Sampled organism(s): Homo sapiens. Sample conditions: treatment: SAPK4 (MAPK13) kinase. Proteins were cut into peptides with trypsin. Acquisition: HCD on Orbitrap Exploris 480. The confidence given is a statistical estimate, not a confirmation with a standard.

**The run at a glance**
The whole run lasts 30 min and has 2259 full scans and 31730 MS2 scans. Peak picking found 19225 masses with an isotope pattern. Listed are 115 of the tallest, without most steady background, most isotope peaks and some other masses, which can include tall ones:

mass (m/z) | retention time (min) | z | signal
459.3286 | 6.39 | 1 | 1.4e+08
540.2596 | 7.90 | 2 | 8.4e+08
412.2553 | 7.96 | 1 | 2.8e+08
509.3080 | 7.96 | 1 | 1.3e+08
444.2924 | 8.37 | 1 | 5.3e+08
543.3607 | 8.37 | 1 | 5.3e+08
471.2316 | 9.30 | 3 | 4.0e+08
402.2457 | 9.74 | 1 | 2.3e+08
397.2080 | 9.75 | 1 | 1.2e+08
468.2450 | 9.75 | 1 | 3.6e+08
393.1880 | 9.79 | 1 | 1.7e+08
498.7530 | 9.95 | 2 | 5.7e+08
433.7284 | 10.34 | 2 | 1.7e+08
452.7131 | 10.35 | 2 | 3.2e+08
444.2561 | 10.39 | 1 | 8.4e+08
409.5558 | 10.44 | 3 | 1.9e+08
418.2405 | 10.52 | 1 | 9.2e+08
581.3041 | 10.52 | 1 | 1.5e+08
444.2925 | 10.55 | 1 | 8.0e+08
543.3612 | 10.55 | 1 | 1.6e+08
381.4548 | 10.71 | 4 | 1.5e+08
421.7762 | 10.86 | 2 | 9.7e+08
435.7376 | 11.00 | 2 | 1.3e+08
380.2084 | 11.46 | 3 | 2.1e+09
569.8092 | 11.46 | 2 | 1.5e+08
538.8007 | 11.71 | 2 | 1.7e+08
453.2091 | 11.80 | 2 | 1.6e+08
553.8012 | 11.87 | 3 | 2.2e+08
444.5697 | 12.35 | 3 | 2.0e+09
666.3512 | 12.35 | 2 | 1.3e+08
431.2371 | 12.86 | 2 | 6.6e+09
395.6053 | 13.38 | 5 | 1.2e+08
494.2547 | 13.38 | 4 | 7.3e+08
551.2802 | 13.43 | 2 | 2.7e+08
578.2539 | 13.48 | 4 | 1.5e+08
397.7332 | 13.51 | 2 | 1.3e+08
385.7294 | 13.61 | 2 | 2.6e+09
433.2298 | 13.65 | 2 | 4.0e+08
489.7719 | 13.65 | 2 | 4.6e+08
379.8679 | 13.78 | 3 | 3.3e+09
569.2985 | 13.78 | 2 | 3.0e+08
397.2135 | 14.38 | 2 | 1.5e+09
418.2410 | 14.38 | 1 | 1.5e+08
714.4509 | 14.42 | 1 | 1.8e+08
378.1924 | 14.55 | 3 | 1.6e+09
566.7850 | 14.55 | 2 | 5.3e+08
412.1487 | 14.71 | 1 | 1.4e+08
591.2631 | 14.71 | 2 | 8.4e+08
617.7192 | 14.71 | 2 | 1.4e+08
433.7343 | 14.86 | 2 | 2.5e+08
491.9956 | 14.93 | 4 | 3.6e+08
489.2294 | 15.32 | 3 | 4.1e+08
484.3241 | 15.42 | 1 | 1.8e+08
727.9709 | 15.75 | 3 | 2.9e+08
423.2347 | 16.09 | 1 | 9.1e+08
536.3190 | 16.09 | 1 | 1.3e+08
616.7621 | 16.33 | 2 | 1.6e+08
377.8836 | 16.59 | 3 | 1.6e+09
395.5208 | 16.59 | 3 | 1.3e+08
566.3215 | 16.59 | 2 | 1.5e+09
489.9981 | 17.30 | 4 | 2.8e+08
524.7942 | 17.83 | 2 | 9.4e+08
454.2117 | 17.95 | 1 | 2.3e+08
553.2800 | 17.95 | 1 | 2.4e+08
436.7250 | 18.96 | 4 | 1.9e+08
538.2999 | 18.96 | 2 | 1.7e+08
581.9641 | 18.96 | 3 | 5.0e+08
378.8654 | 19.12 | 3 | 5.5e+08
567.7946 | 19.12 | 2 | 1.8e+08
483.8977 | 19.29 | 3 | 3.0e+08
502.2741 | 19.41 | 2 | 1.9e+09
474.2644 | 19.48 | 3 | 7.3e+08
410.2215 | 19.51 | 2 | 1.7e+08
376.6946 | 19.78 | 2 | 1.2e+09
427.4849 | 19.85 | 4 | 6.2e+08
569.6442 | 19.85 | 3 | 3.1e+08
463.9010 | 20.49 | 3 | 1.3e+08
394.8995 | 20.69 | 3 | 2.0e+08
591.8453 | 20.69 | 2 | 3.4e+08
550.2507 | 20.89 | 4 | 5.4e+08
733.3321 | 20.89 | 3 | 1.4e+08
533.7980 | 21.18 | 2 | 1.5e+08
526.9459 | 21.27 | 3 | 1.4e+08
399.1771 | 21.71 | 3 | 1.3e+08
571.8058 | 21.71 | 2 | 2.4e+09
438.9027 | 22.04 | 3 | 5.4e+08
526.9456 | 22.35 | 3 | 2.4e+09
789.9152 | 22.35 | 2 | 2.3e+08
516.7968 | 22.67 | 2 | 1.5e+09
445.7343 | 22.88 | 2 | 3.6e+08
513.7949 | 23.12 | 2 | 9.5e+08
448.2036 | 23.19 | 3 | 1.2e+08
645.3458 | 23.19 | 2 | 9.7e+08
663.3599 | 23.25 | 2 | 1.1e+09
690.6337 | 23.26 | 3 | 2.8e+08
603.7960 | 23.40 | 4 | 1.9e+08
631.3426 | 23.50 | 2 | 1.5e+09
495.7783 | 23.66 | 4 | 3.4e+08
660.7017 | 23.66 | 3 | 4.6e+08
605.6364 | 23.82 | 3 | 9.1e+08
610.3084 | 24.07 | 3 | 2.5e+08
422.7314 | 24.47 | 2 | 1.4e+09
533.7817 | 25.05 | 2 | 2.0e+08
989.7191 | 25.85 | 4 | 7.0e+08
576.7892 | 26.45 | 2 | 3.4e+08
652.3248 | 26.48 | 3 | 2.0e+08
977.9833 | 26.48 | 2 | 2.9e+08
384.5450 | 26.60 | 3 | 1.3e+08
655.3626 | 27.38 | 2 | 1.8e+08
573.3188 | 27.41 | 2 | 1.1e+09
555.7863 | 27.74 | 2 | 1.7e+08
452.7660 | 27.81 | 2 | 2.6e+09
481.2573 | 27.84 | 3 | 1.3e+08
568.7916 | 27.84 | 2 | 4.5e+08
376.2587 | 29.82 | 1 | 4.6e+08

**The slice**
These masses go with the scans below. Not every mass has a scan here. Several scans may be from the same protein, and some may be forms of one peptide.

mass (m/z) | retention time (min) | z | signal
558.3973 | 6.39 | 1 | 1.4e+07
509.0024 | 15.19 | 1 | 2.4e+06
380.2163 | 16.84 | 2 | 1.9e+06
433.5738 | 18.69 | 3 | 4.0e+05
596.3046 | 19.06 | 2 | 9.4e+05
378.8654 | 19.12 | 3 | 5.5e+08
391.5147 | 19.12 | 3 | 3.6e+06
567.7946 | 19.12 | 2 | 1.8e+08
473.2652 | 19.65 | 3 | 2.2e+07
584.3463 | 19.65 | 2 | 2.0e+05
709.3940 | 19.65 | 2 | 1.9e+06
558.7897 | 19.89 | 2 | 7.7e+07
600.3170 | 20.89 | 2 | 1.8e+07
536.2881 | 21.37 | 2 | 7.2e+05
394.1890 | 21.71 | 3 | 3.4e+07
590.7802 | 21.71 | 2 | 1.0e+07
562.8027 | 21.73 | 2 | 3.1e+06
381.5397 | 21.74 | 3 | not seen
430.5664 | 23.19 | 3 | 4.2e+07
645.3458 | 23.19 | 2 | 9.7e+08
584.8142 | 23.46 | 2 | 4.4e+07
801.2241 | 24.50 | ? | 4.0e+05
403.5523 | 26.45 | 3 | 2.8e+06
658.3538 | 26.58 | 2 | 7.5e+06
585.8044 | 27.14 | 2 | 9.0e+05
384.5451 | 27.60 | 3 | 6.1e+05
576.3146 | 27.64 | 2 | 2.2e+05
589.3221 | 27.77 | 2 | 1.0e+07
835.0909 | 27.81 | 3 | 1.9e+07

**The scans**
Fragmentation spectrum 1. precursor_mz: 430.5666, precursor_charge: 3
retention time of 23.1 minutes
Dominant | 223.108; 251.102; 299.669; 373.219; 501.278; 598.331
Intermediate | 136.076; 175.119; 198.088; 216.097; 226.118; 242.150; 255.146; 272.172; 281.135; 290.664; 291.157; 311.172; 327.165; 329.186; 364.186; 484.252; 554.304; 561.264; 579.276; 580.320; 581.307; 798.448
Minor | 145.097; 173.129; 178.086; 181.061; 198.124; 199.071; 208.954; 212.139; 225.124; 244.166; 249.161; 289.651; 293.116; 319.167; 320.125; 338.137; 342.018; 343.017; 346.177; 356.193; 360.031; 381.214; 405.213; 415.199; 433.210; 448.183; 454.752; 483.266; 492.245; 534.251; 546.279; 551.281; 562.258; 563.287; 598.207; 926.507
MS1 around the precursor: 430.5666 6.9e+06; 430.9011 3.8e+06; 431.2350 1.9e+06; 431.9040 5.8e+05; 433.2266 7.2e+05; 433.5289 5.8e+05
Best hit: SYIQSLPQTPR
Match probability: 99%
Peak identities: 136.076: imm. Y; 175.119: y1; 198.088: internal QS-H2O; 198.124: internal PQ-CO; 216.097: internal QS; 223.108: a2; 226.118: internal PQ; 242.150: internal IQ; 251.102: b2; 255.146: y2-NH3; 272.172: y2; 290.664: y5-H2O²⁺; 291.157: y5-NH3²⁺; 299.669: y5²⁺; 327.165: internal PQT; 346.177: b3-H2O; 356.193: y3-NH3; 364.186: b3; 373.219: y3; 405.213: internal YIQ; 454.752: y8-H2O²⁺; 483.266: y4-H2O; 484.252: y4-NH3; 492.245: b4; 501.278: y4; 551.281: a5; 561.264: b5-H2O; 579.276: b5; 580.320: y5-H2O; 581.307: y5-NH3; 598.331: y5; 798.448: y7; 926.507: y8

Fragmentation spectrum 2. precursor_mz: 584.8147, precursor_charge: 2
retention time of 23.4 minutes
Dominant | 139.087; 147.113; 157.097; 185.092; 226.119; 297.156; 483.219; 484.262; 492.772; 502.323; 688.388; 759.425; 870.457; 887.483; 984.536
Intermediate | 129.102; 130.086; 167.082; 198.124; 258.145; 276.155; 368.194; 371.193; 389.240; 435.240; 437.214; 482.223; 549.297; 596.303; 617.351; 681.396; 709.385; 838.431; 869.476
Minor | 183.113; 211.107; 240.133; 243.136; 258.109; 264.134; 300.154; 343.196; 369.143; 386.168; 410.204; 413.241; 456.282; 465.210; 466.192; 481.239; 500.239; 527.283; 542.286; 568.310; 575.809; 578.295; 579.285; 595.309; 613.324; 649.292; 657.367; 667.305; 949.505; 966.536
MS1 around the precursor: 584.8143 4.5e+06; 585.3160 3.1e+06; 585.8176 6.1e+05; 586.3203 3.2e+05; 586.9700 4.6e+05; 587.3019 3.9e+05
Best hit: (+26)-ASPQAADLLEK
Match probability: 65%
Peak identities: 129.102: y1-H2O; 130.086: y1-NH3; 147.113: y1; 157.097: a2; 167.082: b2-H2O; 185.092: b2; 198.124: internal PQ-CO; 226.119: internal PQ; 243.136: internal LE; 258.109: internal AAD; 258.145: y2-H2O; 264.134: b3-H2O; 276.155: y2; 297.156: internal PQA; 300.154: internal ADL; 368.194: internal PQAA; 371.193: internal AADL; 386.168: internal QAAD; 389.240: y3; 410.204: b4; 413.241: internal ADLL; 435.240: y8-H2O²⁺; 481.239: b5; 483.219: internal PQAAD; 484.262: y9-NH3²⁺; 492.772: y9²⁺; 502.323: y4; 527.283: y10-H2O²⁺; 575.809: precursor-H2O²⁺; 596.303: internal PQAADL; 617.351: y5; 649.292: b7-H2O; 667.305: b7; 688.388: y6; 759.425: y7; 869.476: y8-H2O; 870.457: y8-NH3; 887.483: y8; 984.536: y9

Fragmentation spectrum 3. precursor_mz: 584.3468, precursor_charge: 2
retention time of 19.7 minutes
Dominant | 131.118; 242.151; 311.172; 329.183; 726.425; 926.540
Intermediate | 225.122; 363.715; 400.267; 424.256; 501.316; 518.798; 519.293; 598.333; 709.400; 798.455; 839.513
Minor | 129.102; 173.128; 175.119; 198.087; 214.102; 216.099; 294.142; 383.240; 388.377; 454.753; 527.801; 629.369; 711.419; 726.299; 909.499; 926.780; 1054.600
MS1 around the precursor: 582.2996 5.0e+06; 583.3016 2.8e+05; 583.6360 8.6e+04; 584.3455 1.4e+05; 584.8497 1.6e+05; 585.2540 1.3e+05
Best hit: IQSLPQTPRK
Match probability: 99%
Peak identities: 129.102: y1-H2O; 198.087: internal QS-H2O; 216.099: internal QS; 225.122: b2-NH3; 242.151: b2; 311.172: b3-H2O; 329.183: b3; 363.715: y6²⁺; 383.240: y3-NH3; 400.267: y3; 424.256: b4-H2O; 501.316: y4; 518.798: y9-H2O²⁺; 519.293: y9-NH3²⁺; 527.801: y9²⁺; 629.369: y5; 709.400: y6-NH3; 726.425: y6; 839.513: y7; 926.540: y8; 1054.600: y9

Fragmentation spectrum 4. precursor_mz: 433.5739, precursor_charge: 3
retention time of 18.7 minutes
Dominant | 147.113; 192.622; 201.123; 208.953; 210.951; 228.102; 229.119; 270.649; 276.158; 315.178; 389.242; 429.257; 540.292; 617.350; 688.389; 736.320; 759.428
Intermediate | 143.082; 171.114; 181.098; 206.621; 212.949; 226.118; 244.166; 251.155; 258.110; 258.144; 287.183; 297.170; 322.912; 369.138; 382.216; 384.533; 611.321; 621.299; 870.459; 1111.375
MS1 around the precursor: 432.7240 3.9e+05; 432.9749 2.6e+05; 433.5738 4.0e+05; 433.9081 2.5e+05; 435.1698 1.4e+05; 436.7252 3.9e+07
Best hit: RASPQAADLLEK
Match probability: 99%
Peak identities: 143.082: internal AA; 147.113: y1; 201.123: internal DL-CO; 206.621: b4²⁺; 226.118: internal PQ; 229.119: internal DL; 258.110: internal AAD; 258.144: y2-H2O; 270.649: b5²⁺; 276.158: y2; 287.183: a3; 297.170: b3-H2O; 315.178: b3; 389.242: y3; 540.292: b5; 611.321: b6; 617.350: y5; 688.389: y6; 759.428: y7; 870.459: y8-NH3

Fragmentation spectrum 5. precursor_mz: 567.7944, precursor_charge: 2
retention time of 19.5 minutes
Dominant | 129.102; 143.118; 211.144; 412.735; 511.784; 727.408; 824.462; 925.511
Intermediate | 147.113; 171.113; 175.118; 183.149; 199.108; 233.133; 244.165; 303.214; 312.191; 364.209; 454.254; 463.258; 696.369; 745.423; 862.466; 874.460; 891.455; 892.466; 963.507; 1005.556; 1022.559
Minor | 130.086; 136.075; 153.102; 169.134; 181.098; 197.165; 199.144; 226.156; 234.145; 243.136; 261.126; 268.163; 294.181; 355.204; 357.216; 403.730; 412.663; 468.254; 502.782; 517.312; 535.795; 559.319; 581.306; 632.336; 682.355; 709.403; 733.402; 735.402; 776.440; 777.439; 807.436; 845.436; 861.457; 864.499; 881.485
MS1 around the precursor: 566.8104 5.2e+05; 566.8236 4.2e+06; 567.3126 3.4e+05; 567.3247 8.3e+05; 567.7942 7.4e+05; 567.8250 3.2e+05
Best hit: M(ox)LELDVDKR
Match probability: 99%
Peak identities: 175.118: y1; 233.133: a2; 261.126: b2; 303.214: y2; 364.209: y6-H2O²⁺; 517.312: y4; 535.795: precursor-CH4SO²⁺; 632.336: y5; 727.408: y6-H2O; 745.423: y6; 874.460: y7

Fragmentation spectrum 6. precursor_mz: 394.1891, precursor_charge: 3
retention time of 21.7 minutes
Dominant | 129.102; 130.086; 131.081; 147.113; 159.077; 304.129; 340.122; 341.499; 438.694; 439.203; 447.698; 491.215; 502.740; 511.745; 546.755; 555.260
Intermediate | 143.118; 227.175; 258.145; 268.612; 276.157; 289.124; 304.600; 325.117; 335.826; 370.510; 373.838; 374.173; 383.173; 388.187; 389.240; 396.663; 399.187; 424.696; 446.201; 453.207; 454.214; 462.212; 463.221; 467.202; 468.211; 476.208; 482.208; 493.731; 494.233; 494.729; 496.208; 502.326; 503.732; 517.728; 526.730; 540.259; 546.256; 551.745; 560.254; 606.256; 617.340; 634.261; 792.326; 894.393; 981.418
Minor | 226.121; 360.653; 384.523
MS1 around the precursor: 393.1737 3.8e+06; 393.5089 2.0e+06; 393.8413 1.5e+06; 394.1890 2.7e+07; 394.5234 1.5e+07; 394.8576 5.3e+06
Relative to scan 4, the neutral mass is about 118.15 Da lighter. Shared peaks include that scan's y1, y2 and y3.
Best hit: ASPQAADLLEK with a calcium ion in place of two protons (+37.947 Da) (unlocalised)
Match probability: 90%
Peak identities: 129.102: y1-H2O; 130.086: y1-NH3; 131.081: a2; 147.113: y1; 159.077: b2; 226.121: internal PQ; 227.175: internal LL; 258.145: y2-H2O; 276.157: y2; 341.499: y9³⁺; 370.510: y10³⁺; 388.187: precursor-H2O³⁺; 389.240: y3; 399.187: y7²⁺; 454.214: y8-H2O²⁺; 463.221: y8²⁺; 502.326: y4; 502.740: y9-H2O²⁺; 511.745: y9²⁺; 546.256: y10-H2O²⁺; 546.755: y10-NH3²⁺; 555.260: y10²⁺; 792.326: b8

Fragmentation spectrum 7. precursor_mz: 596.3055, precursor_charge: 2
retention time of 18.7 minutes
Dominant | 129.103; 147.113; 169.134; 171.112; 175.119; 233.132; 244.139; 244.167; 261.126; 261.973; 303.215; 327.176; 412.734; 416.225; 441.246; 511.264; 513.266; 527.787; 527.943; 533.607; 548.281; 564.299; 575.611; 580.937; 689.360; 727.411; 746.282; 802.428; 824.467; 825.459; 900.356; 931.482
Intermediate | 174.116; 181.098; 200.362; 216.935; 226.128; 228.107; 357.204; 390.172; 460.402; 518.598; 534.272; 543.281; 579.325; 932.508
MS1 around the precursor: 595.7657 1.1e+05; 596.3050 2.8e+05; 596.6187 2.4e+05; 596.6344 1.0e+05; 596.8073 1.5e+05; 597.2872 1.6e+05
Best hit: M(ox)LELD(cam)VDKR
Match probability: 40%
Lower-ranked matches: M(ox)LELDVD(cam)KR (confidence 35%)
The fragments leave the site open.
Peak identities, taking the likeliest candidate: 175.119: y1; 233.132: a2; 261.126: b2; 303.215: y2; 390.172: b3; 689.360: y5; 802.428: y6; 931.482: y7

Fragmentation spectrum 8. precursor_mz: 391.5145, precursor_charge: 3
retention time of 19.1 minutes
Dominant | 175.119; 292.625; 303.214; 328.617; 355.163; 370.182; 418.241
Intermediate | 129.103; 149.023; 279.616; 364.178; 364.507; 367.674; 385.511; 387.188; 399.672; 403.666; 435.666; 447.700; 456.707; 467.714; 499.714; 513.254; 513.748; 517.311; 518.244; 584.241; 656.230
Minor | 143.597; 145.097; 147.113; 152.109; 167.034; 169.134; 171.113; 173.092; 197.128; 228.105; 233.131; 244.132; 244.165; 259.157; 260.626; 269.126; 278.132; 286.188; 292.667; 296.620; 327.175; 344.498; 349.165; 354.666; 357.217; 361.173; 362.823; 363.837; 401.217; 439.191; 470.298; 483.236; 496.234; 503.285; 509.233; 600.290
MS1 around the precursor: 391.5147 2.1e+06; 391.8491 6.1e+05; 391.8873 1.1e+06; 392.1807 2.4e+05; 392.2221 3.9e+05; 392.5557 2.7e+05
Compared with scan 5, the neutral mass is about 37.95 Da heavier. The peaks in common include that scan's y1, y2 and y4.
Best hit: M(ox)LELDVDKR with a calcium ion in place of two protons (+37.947 Da); the site is not settled
Match probability: 90%
Peak identities: 143.597: y2-NH3²⁺; 152.109: y2²⁺; 175.119: y1; 197.128: b2-CH4SO; 233.131: a2; 259.157: y4²⁺; 286.188: y2-NH3; 303.214: y2; 370.182: precursor-CH4SO³⁺; 385.511: precursor-H2O³⁺; 401.217: y3-NH3; 418.241: y3; 447.700: y7-H2O²⁺; 456.707: y7²⁺; 499.714: b8²⁺; 513.254: y8²⁺; 517.311: y4; 656.230: b5

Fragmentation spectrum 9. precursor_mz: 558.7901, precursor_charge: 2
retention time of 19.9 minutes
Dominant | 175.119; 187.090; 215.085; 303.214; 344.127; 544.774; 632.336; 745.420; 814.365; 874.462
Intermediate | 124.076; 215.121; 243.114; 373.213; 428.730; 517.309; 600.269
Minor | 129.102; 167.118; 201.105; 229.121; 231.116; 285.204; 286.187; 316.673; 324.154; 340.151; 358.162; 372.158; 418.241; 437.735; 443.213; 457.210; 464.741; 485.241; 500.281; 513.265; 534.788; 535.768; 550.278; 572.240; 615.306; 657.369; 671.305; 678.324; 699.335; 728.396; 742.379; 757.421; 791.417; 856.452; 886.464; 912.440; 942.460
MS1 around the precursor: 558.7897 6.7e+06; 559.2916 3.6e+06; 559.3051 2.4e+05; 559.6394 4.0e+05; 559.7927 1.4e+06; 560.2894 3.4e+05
Best hit: not identified

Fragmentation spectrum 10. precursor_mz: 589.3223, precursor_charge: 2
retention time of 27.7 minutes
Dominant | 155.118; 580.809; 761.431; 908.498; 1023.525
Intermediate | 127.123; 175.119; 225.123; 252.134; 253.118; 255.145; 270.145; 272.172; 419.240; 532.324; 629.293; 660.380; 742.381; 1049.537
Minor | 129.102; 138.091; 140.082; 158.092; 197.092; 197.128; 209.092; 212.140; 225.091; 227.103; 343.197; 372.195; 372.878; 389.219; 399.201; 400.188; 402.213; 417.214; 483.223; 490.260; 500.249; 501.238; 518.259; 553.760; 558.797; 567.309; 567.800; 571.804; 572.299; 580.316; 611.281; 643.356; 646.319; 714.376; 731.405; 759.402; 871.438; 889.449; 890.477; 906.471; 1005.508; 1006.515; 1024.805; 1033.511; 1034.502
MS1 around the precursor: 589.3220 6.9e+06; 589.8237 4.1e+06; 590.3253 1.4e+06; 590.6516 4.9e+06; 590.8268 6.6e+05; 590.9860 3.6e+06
Best hit: (+26)-KDFTQLFPR
Match probability: 90%
Peak identities: 127.123: a1; 155.118: b1; 158.092: y1-NH3; 175.119: y1; 252.134: b2-H2O; 253.118: b2-NH3; 255.145: y2-NH3; 270.145: b2; 272.172: y2; 343.197: internal TQL; 389.219: a3; 399.201: b3-H2O; 400.188: b3-NH3; 402.213: y3-NH3; 417.214: b3; 419.240: y3; 500.249: b4-H2O; 501.238: b4-NH3; 518.259: b4; 532.324: y4; 580.316: precursor-H2O²⁺; 580.809: precursor-NH3²⁺; 629.293: b5-NH3; 643.356: y5-NH3; 646.319: b5; 660.380: y5; 731.405: a6; 742.381: b6-NH3; 759.402: b6; 761.431: y6; 889.449: b7-NH3; 906.471: b7; 908.498: y7; 1005.508: y8-H2O; 1023.525: y8

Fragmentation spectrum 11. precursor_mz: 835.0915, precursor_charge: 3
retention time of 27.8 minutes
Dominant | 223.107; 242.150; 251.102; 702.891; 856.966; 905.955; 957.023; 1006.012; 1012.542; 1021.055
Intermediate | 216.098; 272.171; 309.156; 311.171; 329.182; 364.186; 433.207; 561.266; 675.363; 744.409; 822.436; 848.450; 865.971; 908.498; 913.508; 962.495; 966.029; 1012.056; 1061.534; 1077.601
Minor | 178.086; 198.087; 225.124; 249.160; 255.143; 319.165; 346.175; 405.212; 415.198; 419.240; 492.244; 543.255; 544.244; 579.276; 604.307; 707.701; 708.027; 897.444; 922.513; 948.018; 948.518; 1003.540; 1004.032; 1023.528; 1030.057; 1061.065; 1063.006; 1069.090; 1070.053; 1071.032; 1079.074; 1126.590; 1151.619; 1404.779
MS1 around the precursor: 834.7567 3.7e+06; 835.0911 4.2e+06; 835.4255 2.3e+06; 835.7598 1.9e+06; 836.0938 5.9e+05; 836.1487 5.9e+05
Best hit: SYIQSLPQT(ph)PRKDFTQLFPR as its M+1 isotope
Match probability: 99%
Peak identities: 198.087: internal QS-H2O; 216.098: internal QS; 223.107: a2; 242.150: internal IQ; 251.102: b2; 255.143: y2-NH3; 272.171: y2; 311.171: internal IQS-H2O; 329.182: internal IQS; 346.175: b3-H2O; 364.186: b3; 405.212: internal YIQ; 419.240: y3; 492.244: b4; 561.266: b5-H2O; 579.276: b5; 702.891: y11²⁺; 744.409: y6-NH3; 822.436: b14-H3PO4²⁺; 856.966: y14-H3PO4²⁺; 897.444: y14-NH3²⁺; 905.955: y14²⁺; 908.498: y7; 913.508: y15-H3PO4²⁺; 957.023: y16-H3PO4²⁺; 962.495: y15²⁺; 1006.012: y16²⁺; 1021.055: y17-H3PO4²⁺; 1023.528: y8; 1061.534: y17-NH3²⁺; 1077.601: y18-H3PO4²⁺; 1126.590: y18²⁺; 1151.619: y9; 1404.779: y11

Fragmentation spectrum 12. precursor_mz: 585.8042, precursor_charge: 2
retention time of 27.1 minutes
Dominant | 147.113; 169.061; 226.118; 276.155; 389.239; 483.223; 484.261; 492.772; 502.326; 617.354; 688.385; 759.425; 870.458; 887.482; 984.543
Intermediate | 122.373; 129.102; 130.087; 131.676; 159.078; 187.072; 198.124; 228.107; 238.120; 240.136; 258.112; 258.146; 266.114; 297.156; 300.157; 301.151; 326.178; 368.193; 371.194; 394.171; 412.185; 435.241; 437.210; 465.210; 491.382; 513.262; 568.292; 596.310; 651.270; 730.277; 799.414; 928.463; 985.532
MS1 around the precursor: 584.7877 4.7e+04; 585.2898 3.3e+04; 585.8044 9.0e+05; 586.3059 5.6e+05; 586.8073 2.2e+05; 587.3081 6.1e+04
Relative to scan 6, this peptide measures about 9.95 Da lighter. The peaks in common include that scan's y1, y2, y3 and y4.
Best hit: (fo)-ASPQAADLLEK
Match probability: 75%
Lower-ranked matches: AS(fo)PQAADLLEK (confidence 15%)
The fragments leave the site open.
Peak identities, taking the likeliest candidate: 129.102: y1-H2O; 130.087: y1-NH3; 147.113: y1; 159.078: a2; 169.061: b2-H2O; 187.072: b2; 198.124: internal PQ-CO; 226.118: internal PQ; 258.146: y2-H2O; 266.114: b3-H2O; 276.155: y2; 297.156: internal PQA; 300.157: internal ADL; 368.193: internal PQAA; 371.194: internal AADL; 389.239: y3; 394.171: b4-H2O; 412.185: b4; 435.241: y8-H2O²⁺; 465.210: b5-H2O; 483.223: b5; 484.261: y9-NH3²⁺; 492.772: y9²⁺; 502.326: y4; 617.354: y5; 651.270: b7-H2O; 688.385: y6; 759.425: y7; 870.458: y8-NH3; 887.482: y8; 984.543: y9

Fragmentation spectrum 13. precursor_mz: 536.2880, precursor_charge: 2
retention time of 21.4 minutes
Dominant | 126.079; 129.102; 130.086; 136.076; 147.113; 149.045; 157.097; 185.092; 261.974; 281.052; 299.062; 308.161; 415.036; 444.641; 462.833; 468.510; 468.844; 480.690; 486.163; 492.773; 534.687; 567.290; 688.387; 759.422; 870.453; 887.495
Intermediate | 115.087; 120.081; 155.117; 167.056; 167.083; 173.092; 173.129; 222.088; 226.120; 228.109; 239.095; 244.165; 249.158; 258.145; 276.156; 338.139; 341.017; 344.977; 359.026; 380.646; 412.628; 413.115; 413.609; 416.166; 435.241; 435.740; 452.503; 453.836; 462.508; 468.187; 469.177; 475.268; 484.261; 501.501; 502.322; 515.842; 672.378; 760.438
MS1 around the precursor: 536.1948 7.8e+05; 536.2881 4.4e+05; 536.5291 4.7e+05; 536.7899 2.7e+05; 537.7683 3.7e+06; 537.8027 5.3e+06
Relative to scan 4, this peptide measures about 227.14 Da lighter. The peaks in common include scan 4's y1, y2, y6 and y7.
Best hit: SPQAADLLEK
Match probability: 99%
Peak identities: 129.102: y1-H2O; 130.086: y1-NH3; 147.113: y1; 157.097: a2; 167.083: b2-H2O; 185.092: b2; 258.145: y2-H2O; 276.156: y2; 435.241: y8-H2O²⁺; 484.261: y9-NH3²⁺; 492.773: y9²⁺; 502.322: y4; 688.387: y6; 759.422: y7; 870.453: y8-NH3; 887.495: y8

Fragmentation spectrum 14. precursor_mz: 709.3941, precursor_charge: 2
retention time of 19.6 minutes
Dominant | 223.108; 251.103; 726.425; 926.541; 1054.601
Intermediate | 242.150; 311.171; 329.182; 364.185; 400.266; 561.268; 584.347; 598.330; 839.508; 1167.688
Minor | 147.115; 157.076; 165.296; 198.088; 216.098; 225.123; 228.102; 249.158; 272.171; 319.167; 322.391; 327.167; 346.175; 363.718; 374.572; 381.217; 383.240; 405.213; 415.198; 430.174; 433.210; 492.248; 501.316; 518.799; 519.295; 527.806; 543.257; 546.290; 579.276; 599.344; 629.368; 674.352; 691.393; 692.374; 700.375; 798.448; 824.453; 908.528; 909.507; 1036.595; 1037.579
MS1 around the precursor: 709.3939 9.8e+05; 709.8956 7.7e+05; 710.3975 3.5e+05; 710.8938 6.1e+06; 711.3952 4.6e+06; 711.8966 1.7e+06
Compared with scan 1, the neutral mass is about 128.10 Da heavier. The peaks in common include that scan's b2, b3, b4 and b5. Shifted by that mass, divided by the ion's charge: scan 1's y2 to 400.266 (y3 here), y3 to 501.316 (y4 here), y4 to 629.368 (y5 here), y5 to 726.425 (y6 here), y5²⁺ to 363.718 (y6²⁺ here).
Best hit: SYIQSLPQTPRK
Match probability: 99%
Peak identities: 147.115: y1; 198.088: internal QS-H2O; 216.098: internal QS; 223.108: a2; 242.150: internal IQ; 251.103: b2; 311.171: internal IQS-H2O; 327.167: internal PQT; 329.182: internal IQS; 346.175: b3-H2O; 363.718: y6²⁺; 364.185: b3; 383.240: y3-NH3; 400.266: y3; 405.213: internal YIQ; 492.248: b4; 501.316: y4; 518.799: y9-H2O²⁺; 519.295: y9-NH3²⁺; 527.806: y9²⁺; 561.268: b5-H2O; 579.276: b5; 584.347: y10²⁺; 629.368: y5; 674.352: b6-H2O; 692.374: b6; 726.425: y6; 839.508: y7; 908.528: y8-H2O; 909.507: y8-NH3; 926.541: y8; 1036.595: y9-H2O; 1037.579: y9-NH3; 1054.601: y9; 1167.688: y10

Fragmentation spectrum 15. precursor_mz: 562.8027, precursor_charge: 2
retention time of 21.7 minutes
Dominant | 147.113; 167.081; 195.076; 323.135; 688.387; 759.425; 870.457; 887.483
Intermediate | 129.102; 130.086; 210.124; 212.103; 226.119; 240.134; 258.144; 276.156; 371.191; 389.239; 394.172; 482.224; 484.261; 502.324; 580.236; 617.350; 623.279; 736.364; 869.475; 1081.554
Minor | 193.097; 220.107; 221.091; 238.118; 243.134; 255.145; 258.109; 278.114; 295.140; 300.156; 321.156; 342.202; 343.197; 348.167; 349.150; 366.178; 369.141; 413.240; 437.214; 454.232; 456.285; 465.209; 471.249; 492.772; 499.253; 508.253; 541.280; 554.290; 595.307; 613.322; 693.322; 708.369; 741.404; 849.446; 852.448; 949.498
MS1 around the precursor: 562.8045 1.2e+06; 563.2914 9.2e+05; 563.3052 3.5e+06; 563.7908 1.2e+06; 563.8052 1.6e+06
Relative to scan 13, this peptide measures about 53.03 Da heavier. Shared peaks include that scan's y1, y2, y4, y6, y7, y8 and y9²⁺. Moved by the same mass: scan 13's b2 to 238.118 (b3 here).
Best hit: AS(-h2o)PQAADLLEK
Match probability: 90%
Peak identities: 129.102: y1-H2O; 130.086: y1-NH3; 147.113: y1; 167.081: internal S(-h2o)P; 210.124: a3; 220.107: b3-H2O; 226.119: internal PQ; 238.118: b3; 243.134: internal LE; 258.109: internal AAD; 258.144: y2-H2O; 276.156: y2; 295.140: internal S(-h2o)PQ; 300.156: internal ADL; 342.202: internal DLL; 348.167: b4-H2O; 349.150: b4-NH3; 366.178: b4; 371.191: internal AADL; 389.239: y3; 413.240: internal ADLL; 437.214: b5; 484.261: y9-NH3²⁺; 492.772: y9²⁺; 502.324: y4; 508.253: b6; 554.290: precursor-NH3²⁺; 617.350: y5; 623.279: b7; 688.387: y6; 708.369: a8; 736.364: b8; 759.425: y7; 849.446: b9; 869.475: y8-H2O; 870.457: y8-NH3; 887.483: y8

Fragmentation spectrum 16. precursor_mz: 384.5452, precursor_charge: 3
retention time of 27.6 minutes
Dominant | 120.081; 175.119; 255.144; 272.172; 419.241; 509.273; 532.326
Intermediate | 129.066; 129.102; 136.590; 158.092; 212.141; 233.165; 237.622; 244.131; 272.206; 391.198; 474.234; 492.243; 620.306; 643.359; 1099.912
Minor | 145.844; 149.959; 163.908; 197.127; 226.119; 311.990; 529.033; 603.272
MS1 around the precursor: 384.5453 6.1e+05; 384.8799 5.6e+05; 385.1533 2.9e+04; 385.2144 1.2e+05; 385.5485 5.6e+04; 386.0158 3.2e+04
Against scan 10, this peptide measures about 26.02 Da lighter. Recurring here: that scan's y1, y2, y3 and y4. Shifted by that mass: that scan's b2 to 244.131, b3 to 391.198, b4 to 492.243, b5 to 620.306.
Best hit: KDFTQLFPR
Match probability: 99%
Peak identities: 120.081: imm. F; 136.590: y2²⁺; 158.092: y1-NH3; 175.119: y1; 226.119: b2-H2O; 237.622: b4-H2O²⁺; 244.131: b2; 255.144: y2-NH3; 272.172: y2; 391.198: b3; 419.241: y3; 474.234: b4-H2O; 492.243: b4; 532.326: y4; 603.272: b5-NH3; 620.306: b5; 643.359: y5-NH3

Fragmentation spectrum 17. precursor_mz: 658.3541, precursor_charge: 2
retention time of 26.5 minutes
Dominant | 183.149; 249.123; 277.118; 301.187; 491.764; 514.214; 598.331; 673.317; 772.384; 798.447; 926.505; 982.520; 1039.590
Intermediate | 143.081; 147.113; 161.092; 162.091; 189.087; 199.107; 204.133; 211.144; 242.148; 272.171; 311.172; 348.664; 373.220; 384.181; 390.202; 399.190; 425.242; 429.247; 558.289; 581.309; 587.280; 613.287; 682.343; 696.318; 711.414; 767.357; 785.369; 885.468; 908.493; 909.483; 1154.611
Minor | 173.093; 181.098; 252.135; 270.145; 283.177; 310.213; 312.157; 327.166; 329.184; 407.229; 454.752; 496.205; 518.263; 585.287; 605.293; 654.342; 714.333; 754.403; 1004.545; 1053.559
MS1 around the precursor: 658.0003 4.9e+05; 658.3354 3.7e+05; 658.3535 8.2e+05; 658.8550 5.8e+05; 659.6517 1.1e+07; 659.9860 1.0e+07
Relative to scan 1, the neutral mass is about 26.02 Da heavier. The peaks in common include that scan's y2, y3, y5, y7 and y8. Shifted by that mass: that scan's b2 to 277.118, b3 to 390.202, b4 to 518.263, b5 to 605.293.
Best hit: (+26)-SYIQSLPQTPR
Match probability: 75%
Peak identities: 181.098: internal TP-H2O; 183.149: internal LP-CO; 199.107: internal TP; 211.144: internal LP; 242.148: internal IQ; 249.123: a2; 272.171: y2; 277.118: b2; 311.172: internal IQS-H2O; 327.166: internal PQT; 329.184: internal IQS; 373.220: y3; 390.202: b3; 454.752: y8-H2O²⁺; 518.263: b4; 581.309: y5-NH3; 587.280: b5-H2O; 598.331: y5; 605.293: b5; 711.414: y6; 798.447: y7; 908.493: y8-H2O; 909.483: y8-NH3; 926.505: y8; 1039.590: y9

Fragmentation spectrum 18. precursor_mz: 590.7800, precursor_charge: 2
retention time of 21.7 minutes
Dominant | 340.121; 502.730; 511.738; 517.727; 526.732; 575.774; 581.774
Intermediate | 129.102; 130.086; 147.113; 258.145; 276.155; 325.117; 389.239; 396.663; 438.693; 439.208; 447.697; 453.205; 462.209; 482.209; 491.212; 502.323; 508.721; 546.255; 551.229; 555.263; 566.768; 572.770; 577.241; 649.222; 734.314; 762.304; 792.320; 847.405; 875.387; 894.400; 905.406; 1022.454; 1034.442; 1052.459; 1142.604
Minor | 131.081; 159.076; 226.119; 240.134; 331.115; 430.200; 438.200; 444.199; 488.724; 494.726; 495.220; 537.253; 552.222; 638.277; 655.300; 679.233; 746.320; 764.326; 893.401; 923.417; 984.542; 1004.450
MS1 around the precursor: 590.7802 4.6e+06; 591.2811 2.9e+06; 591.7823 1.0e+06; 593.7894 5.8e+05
Same neutral mass as scan 6, at another charge and at about the same time. Shared peaks include scan 6's b2, b8, y1, y2, y3, y4, y9²⁺ and y10²⁺.
Best hit: ASPQAADLLEK with a calcium ion in place of two protons (+37.947 Da); the site is not settled
Match probability: 90%
Peak identities: 129.102: y1-H2O; 130.086: y1-NH3; 131.081: a2; 147.113: y1; 159.076: b2; 258.145: y2-H2O; 276.155: y2; 389.239: y3; 438.200: b5-NH3; 502.323: y4; 511.738: y9²⁺; 546.255: y10-H2O²⁺; 555.263: y10²⁺; 581.774: precursor-H2O²⁺; 638.277: y5-NH3; 655.300: y5; 679.233: b7; 764.326: a8; 792.320: b8; 905.406: b9; 1034.442: b10

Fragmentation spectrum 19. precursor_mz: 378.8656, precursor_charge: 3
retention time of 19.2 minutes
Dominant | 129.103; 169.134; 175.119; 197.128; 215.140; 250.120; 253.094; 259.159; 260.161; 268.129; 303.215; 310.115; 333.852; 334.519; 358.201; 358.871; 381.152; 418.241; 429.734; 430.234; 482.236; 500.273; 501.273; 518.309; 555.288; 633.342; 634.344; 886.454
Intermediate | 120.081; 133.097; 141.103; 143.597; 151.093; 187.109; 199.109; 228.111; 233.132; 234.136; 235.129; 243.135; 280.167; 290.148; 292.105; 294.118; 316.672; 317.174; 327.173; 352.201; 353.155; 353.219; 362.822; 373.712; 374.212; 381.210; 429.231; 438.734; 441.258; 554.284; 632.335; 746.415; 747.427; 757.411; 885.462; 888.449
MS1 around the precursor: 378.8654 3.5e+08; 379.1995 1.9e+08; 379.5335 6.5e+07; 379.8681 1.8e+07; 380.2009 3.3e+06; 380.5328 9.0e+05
The same neutral mass as scan 5, in a different charge state and at about the same time. Recurring here: that scan's y1, y2 and y5.
Best hit: M(ox)LELDVDKR
Match probability: 98%
Peak identities: 143.597: y2-NH3²⁺; 175.119: y1; 197.128: b2-CH4SO; 233.132: a2; 259.159: y4²⁺; 303.215: y2; 316.672: y5²⁺; 418.241: y3; 554.284: b5-CH4SO; 632.335: y5

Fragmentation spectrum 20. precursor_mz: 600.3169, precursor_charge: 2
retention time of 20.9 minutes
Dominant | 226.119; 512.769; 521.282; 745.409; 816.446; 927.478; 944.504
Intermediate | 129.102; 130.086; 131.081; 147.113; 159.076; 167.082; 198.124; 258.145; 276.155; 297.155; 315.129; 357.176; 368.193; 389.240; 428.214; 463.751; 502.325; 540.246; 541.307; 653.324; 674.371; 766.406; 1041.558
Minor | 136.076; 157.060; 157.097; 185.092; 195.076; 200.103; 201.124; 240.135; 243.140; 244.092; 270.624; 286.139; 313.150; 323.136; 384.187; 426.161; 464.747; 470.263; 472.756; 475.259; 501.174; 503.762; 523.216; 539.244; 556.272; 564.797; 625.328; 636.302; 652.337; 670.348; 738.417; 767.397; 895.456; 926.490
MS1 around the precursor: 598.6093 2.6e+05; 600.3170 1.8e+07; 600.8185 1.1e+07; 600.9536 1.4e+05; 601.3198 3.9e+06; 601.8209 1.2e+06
Compared with scan 6, this peptide measures about 19.07 Da heavier. Recurring here: scan 6's b2, y1, y2, y3 and y4. Moved by the same mass, divided by the ion's charge: that scan's y8²⁺ to 472.756, y9²⁺ to 521.282, y10²⁺ to 564.797.
Best hit: ASPQAAD(cam)LLEK
Match probability: 90%
Peak identities: 129.102: y1-H2O; 130.086: y1-NH3; 131.081: a2; 147.113: y1; 157.097: internal SP-CO; 159.076: b2; 167.082: internal SP-H2O; 185.092: internal SP; 198.124: internal PQ-CO; 200.103: internal QA; 226.119: internal PQ; 244.092: internal AD(cam); 258.145: y2-H2O; 276.155: y2; 286.139: internal D(cam)L; 297.155: internal PQA; 313.150: internal SPQ; 315.129: internal AAD(cam); 357.176: internal AD(cam)L; 368.193: internal PQAA; 384.187: b4; 389.240: y3; 428.214: internal AAD(cam)L; 463.751: y8-H2O²⁺; 470.263: internal AD(cam)LL; 472.756: y8²⁺; 502.325: y4; 512.769: y9-NH3²⁺; 521.282: y9²⁺; 564.797: y10²⁺; 653.324: internal PQAAD(cam)L; 674.371: y5; 745.409: y6; 816.446: y7; 926.490: y8-H2O; 927.478: y8-NH3; 944.504: y8; 1041.558: y9

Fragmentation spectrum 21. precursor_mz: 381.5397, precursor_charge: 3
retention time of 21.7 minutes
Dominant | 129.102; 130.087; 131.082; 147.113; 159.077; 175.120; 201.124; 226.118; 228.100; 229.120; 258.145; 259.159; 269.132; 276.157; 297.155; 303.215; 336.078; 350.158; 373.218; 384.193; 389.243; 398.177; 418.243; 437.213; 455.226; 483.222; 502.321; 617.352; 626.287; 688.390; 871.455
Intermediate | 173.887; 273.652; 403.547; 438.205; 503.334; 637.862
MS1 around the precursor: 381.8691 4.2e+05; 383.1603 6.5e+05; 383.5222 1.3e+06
Relative to scan 20, this peptide measures about 57.02 Da lighter. Recurring here: that scan's b2, b4, y1, y2, y3 and y4. Moved by the same mass: scan 20's y5 to 617.352, y6 to 688.390.
Best hit: ASPQAADLLEK
Match probability: 99%
Peak identities: 129.102: y1-H2O; 130.087: y1-NH3; 131.082: a2; 147.113: y1; 159.077: b2; 201.124: internal DL-CO; 226.118: internal PQ; 229.120: internal DL; 258.145: y2-H2O; 276.157: y2; 297.155: internal PQA; 384.193: b4; 389.243: y3; 437.213: b5-H2O; 455.226: b5; 483.222: internal PQAAD; 502.321: y4; 617.352: y5; 688.390: y6

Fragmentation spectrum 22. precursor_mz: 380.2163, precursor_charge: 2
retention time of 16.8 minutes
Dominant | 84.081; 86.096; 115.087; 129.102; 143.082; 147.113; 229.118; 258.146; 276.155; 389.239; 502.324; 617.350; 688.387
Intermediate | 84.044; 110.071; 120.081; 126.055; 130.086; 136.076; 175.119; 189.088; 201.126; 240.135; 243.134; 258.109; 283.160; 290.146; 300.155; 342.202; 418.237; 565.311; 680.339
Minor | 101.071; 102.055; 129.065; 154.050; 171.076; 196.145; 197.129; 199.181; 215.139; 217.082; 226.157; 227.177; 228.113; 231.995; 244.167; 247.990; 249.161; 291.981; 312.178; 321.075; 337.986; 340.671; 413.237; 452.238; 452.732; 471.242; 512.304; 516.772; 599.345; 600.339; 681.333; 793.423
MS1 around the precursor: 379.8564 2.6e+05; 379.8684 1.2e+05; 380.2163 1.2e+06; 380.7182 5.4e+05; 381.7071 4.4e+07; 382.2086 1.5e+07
Relative to scan 13, the neutral mass is about 312.14 Da lighter. The peaks in common include scan 13's y1, y2, y4 and y6.
Best hit: AADLLEK
Match probability: 99%
Peak identities: 84.044: imm. E-H2O; 84.081: imm. K-NH3; 86.096: imm. L/I; 102.055: imm. E; 115.087: a2; 129.102: y1-H2O; 130.086: y1-NH3; 143.082: b2; 147.113: y1; 199.181: internal LL-CO; 215.139: internal LE-CO; 227.177: internal LL; 229.118: internal DL; 243.134: internal LE; 258.109: b3; 258.146: y2-H2O; 276.155: y2; 300.155: internal ADL; 342.202: internal DLL; 389.239: y3; 413.237: internal ADLL; 471.242: internal DLLE; 502.324: y4; 599.345: y5-H2O; 617.350: y5; 688.387: y6

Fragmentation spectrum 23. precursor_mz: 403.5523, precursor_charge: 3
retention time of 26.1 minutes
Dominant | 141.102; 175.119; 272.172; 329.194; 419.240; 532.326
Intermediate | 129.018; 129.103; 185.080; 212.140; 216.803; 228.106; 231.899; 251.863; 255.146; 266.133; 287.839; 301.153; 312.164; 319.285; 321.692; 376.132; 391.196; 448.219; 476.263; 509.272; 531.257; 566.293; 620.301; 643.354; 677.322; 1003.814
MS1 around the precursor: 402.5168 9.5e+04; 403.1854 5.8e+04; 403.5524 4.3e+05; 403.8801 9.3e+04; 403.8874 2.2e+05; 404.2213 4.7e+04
Compared with scan 16, this peptide measures about 57.02 Da heavier. Shared peaks include that scan's y1, y2, y3 and y4. Moved by the same mass: that scan's b2 to 301.153, b3 to 448.219, b5 to 677.322.
Best hit: KD(cam)FTQLFPR
Match probability: 50%
Lower-ranked matches: (cam)-KDFTQLFPR (confidence 15%); K(cam)DFTQLFPR (confidence 5%)
The fragments leave the site open.
Peak identities, taking the likeliest candidate: 175.119: y1; 255.146: y2-NH3; 266.133: b4-H2O²⁺; 272.172: y2; 301.153: b2; 419.240: y3; 448.219: b3; 531.257: b4-H2O; 532.326: y4; 643.354: y5-NH3; 677.322: b5

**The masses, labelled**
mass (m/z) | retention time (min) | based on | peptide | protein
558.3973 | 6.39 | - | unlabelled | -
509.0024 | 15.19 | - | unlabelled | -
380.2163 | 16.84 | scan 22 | AADLLEK | MAPK13
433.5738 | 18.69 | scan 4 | RASPQAADLLEK | MAPK13
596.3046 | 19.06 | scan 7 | M(ox)LELD(cam)VDKR (only a guess) | MAPK13, if the peptide is right
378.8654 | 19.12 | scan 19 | M(ox)LELDVDKR | MAPK13
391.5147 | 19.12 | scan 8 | M(ox)LELDVDKR with a calcium ion in place of two protons (+37.947 Da) (unlocalised) | MAPK13
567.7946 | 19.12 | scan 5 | M(ox)LELDVDKR | MAPK13
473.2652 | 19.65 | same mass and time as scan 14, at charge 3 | SYIQSLPQTPRK | MAPK13
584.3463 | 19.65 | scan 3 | IQSLPQTPRK | MAPK13
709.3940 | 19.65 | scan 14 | SYIQSLPQTPRK | MAPK13
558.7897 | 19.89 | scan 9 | unlabelled | -
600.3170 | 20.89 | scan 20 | ASPQAAD(cam)LLEK | MAPK13
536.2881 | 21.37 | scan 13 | SPQAADLLEK | MAPK13
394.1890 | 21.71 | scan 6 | ASPQAADLLEK with a calcium ion in place of two protons (+37.947 Da); the site is not settled | MAPK13
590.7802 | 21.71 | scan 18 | ASPQAADLLEK plus a calcium ion in place of two protons (+37.947 Da), site not determined | MAPK13
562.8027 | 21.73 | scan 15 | AS(-h2o)PQAADLLEK | MAPK13
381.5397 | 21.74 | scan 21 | ASPQAADLLEK | MAPK13
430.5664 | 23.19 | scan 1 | SYIQSLPQTPR | MAPK13
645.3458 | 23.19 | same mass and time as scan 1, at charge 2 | SYIQSLPQTPR | MAPK13
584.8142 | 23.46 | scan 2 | (+26)-ASPQAADLLEK (uncertain) | MAPK13, if the peptide is right
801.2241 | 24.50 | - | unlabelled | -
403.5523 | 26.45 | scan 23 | KD(cam)FTQLFPR (uncertain) | MAPK13, if the peptide is right
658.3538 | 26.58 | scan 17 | (+26)-SYIQSLPQTPR (uncertain) | MAPK13, if the peptide is right
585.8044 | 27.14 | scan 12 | (fo)-ASPQAADLLEK (site uncertain) | MAPK13
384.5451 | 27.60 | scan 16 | KDFTQLFPR | MAPK13
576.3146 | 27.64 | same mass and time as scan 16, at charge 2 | KDFTQLFPR | MAPK13
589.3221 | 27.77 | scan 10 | (+26)-KDFTQLFPR | MAPK13
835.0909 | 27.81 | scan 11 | SYIQSLPQT(ph)PRKDFTQLFPR as its M+1 isotope | MAPK13

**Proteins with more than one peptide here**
- Scans 1, 3, 4, 5, 6, 8, 10, 11, 12, 13, 14, 15, 16, 18, 19, 20, 21 and 22: 10 peptides of Mitogen-activated protein kinase 13 (MAPK13, O15264). These scans cover residues 257-296 of its 365 residues. Scans 2, 7, 17 and 23 may belong here too.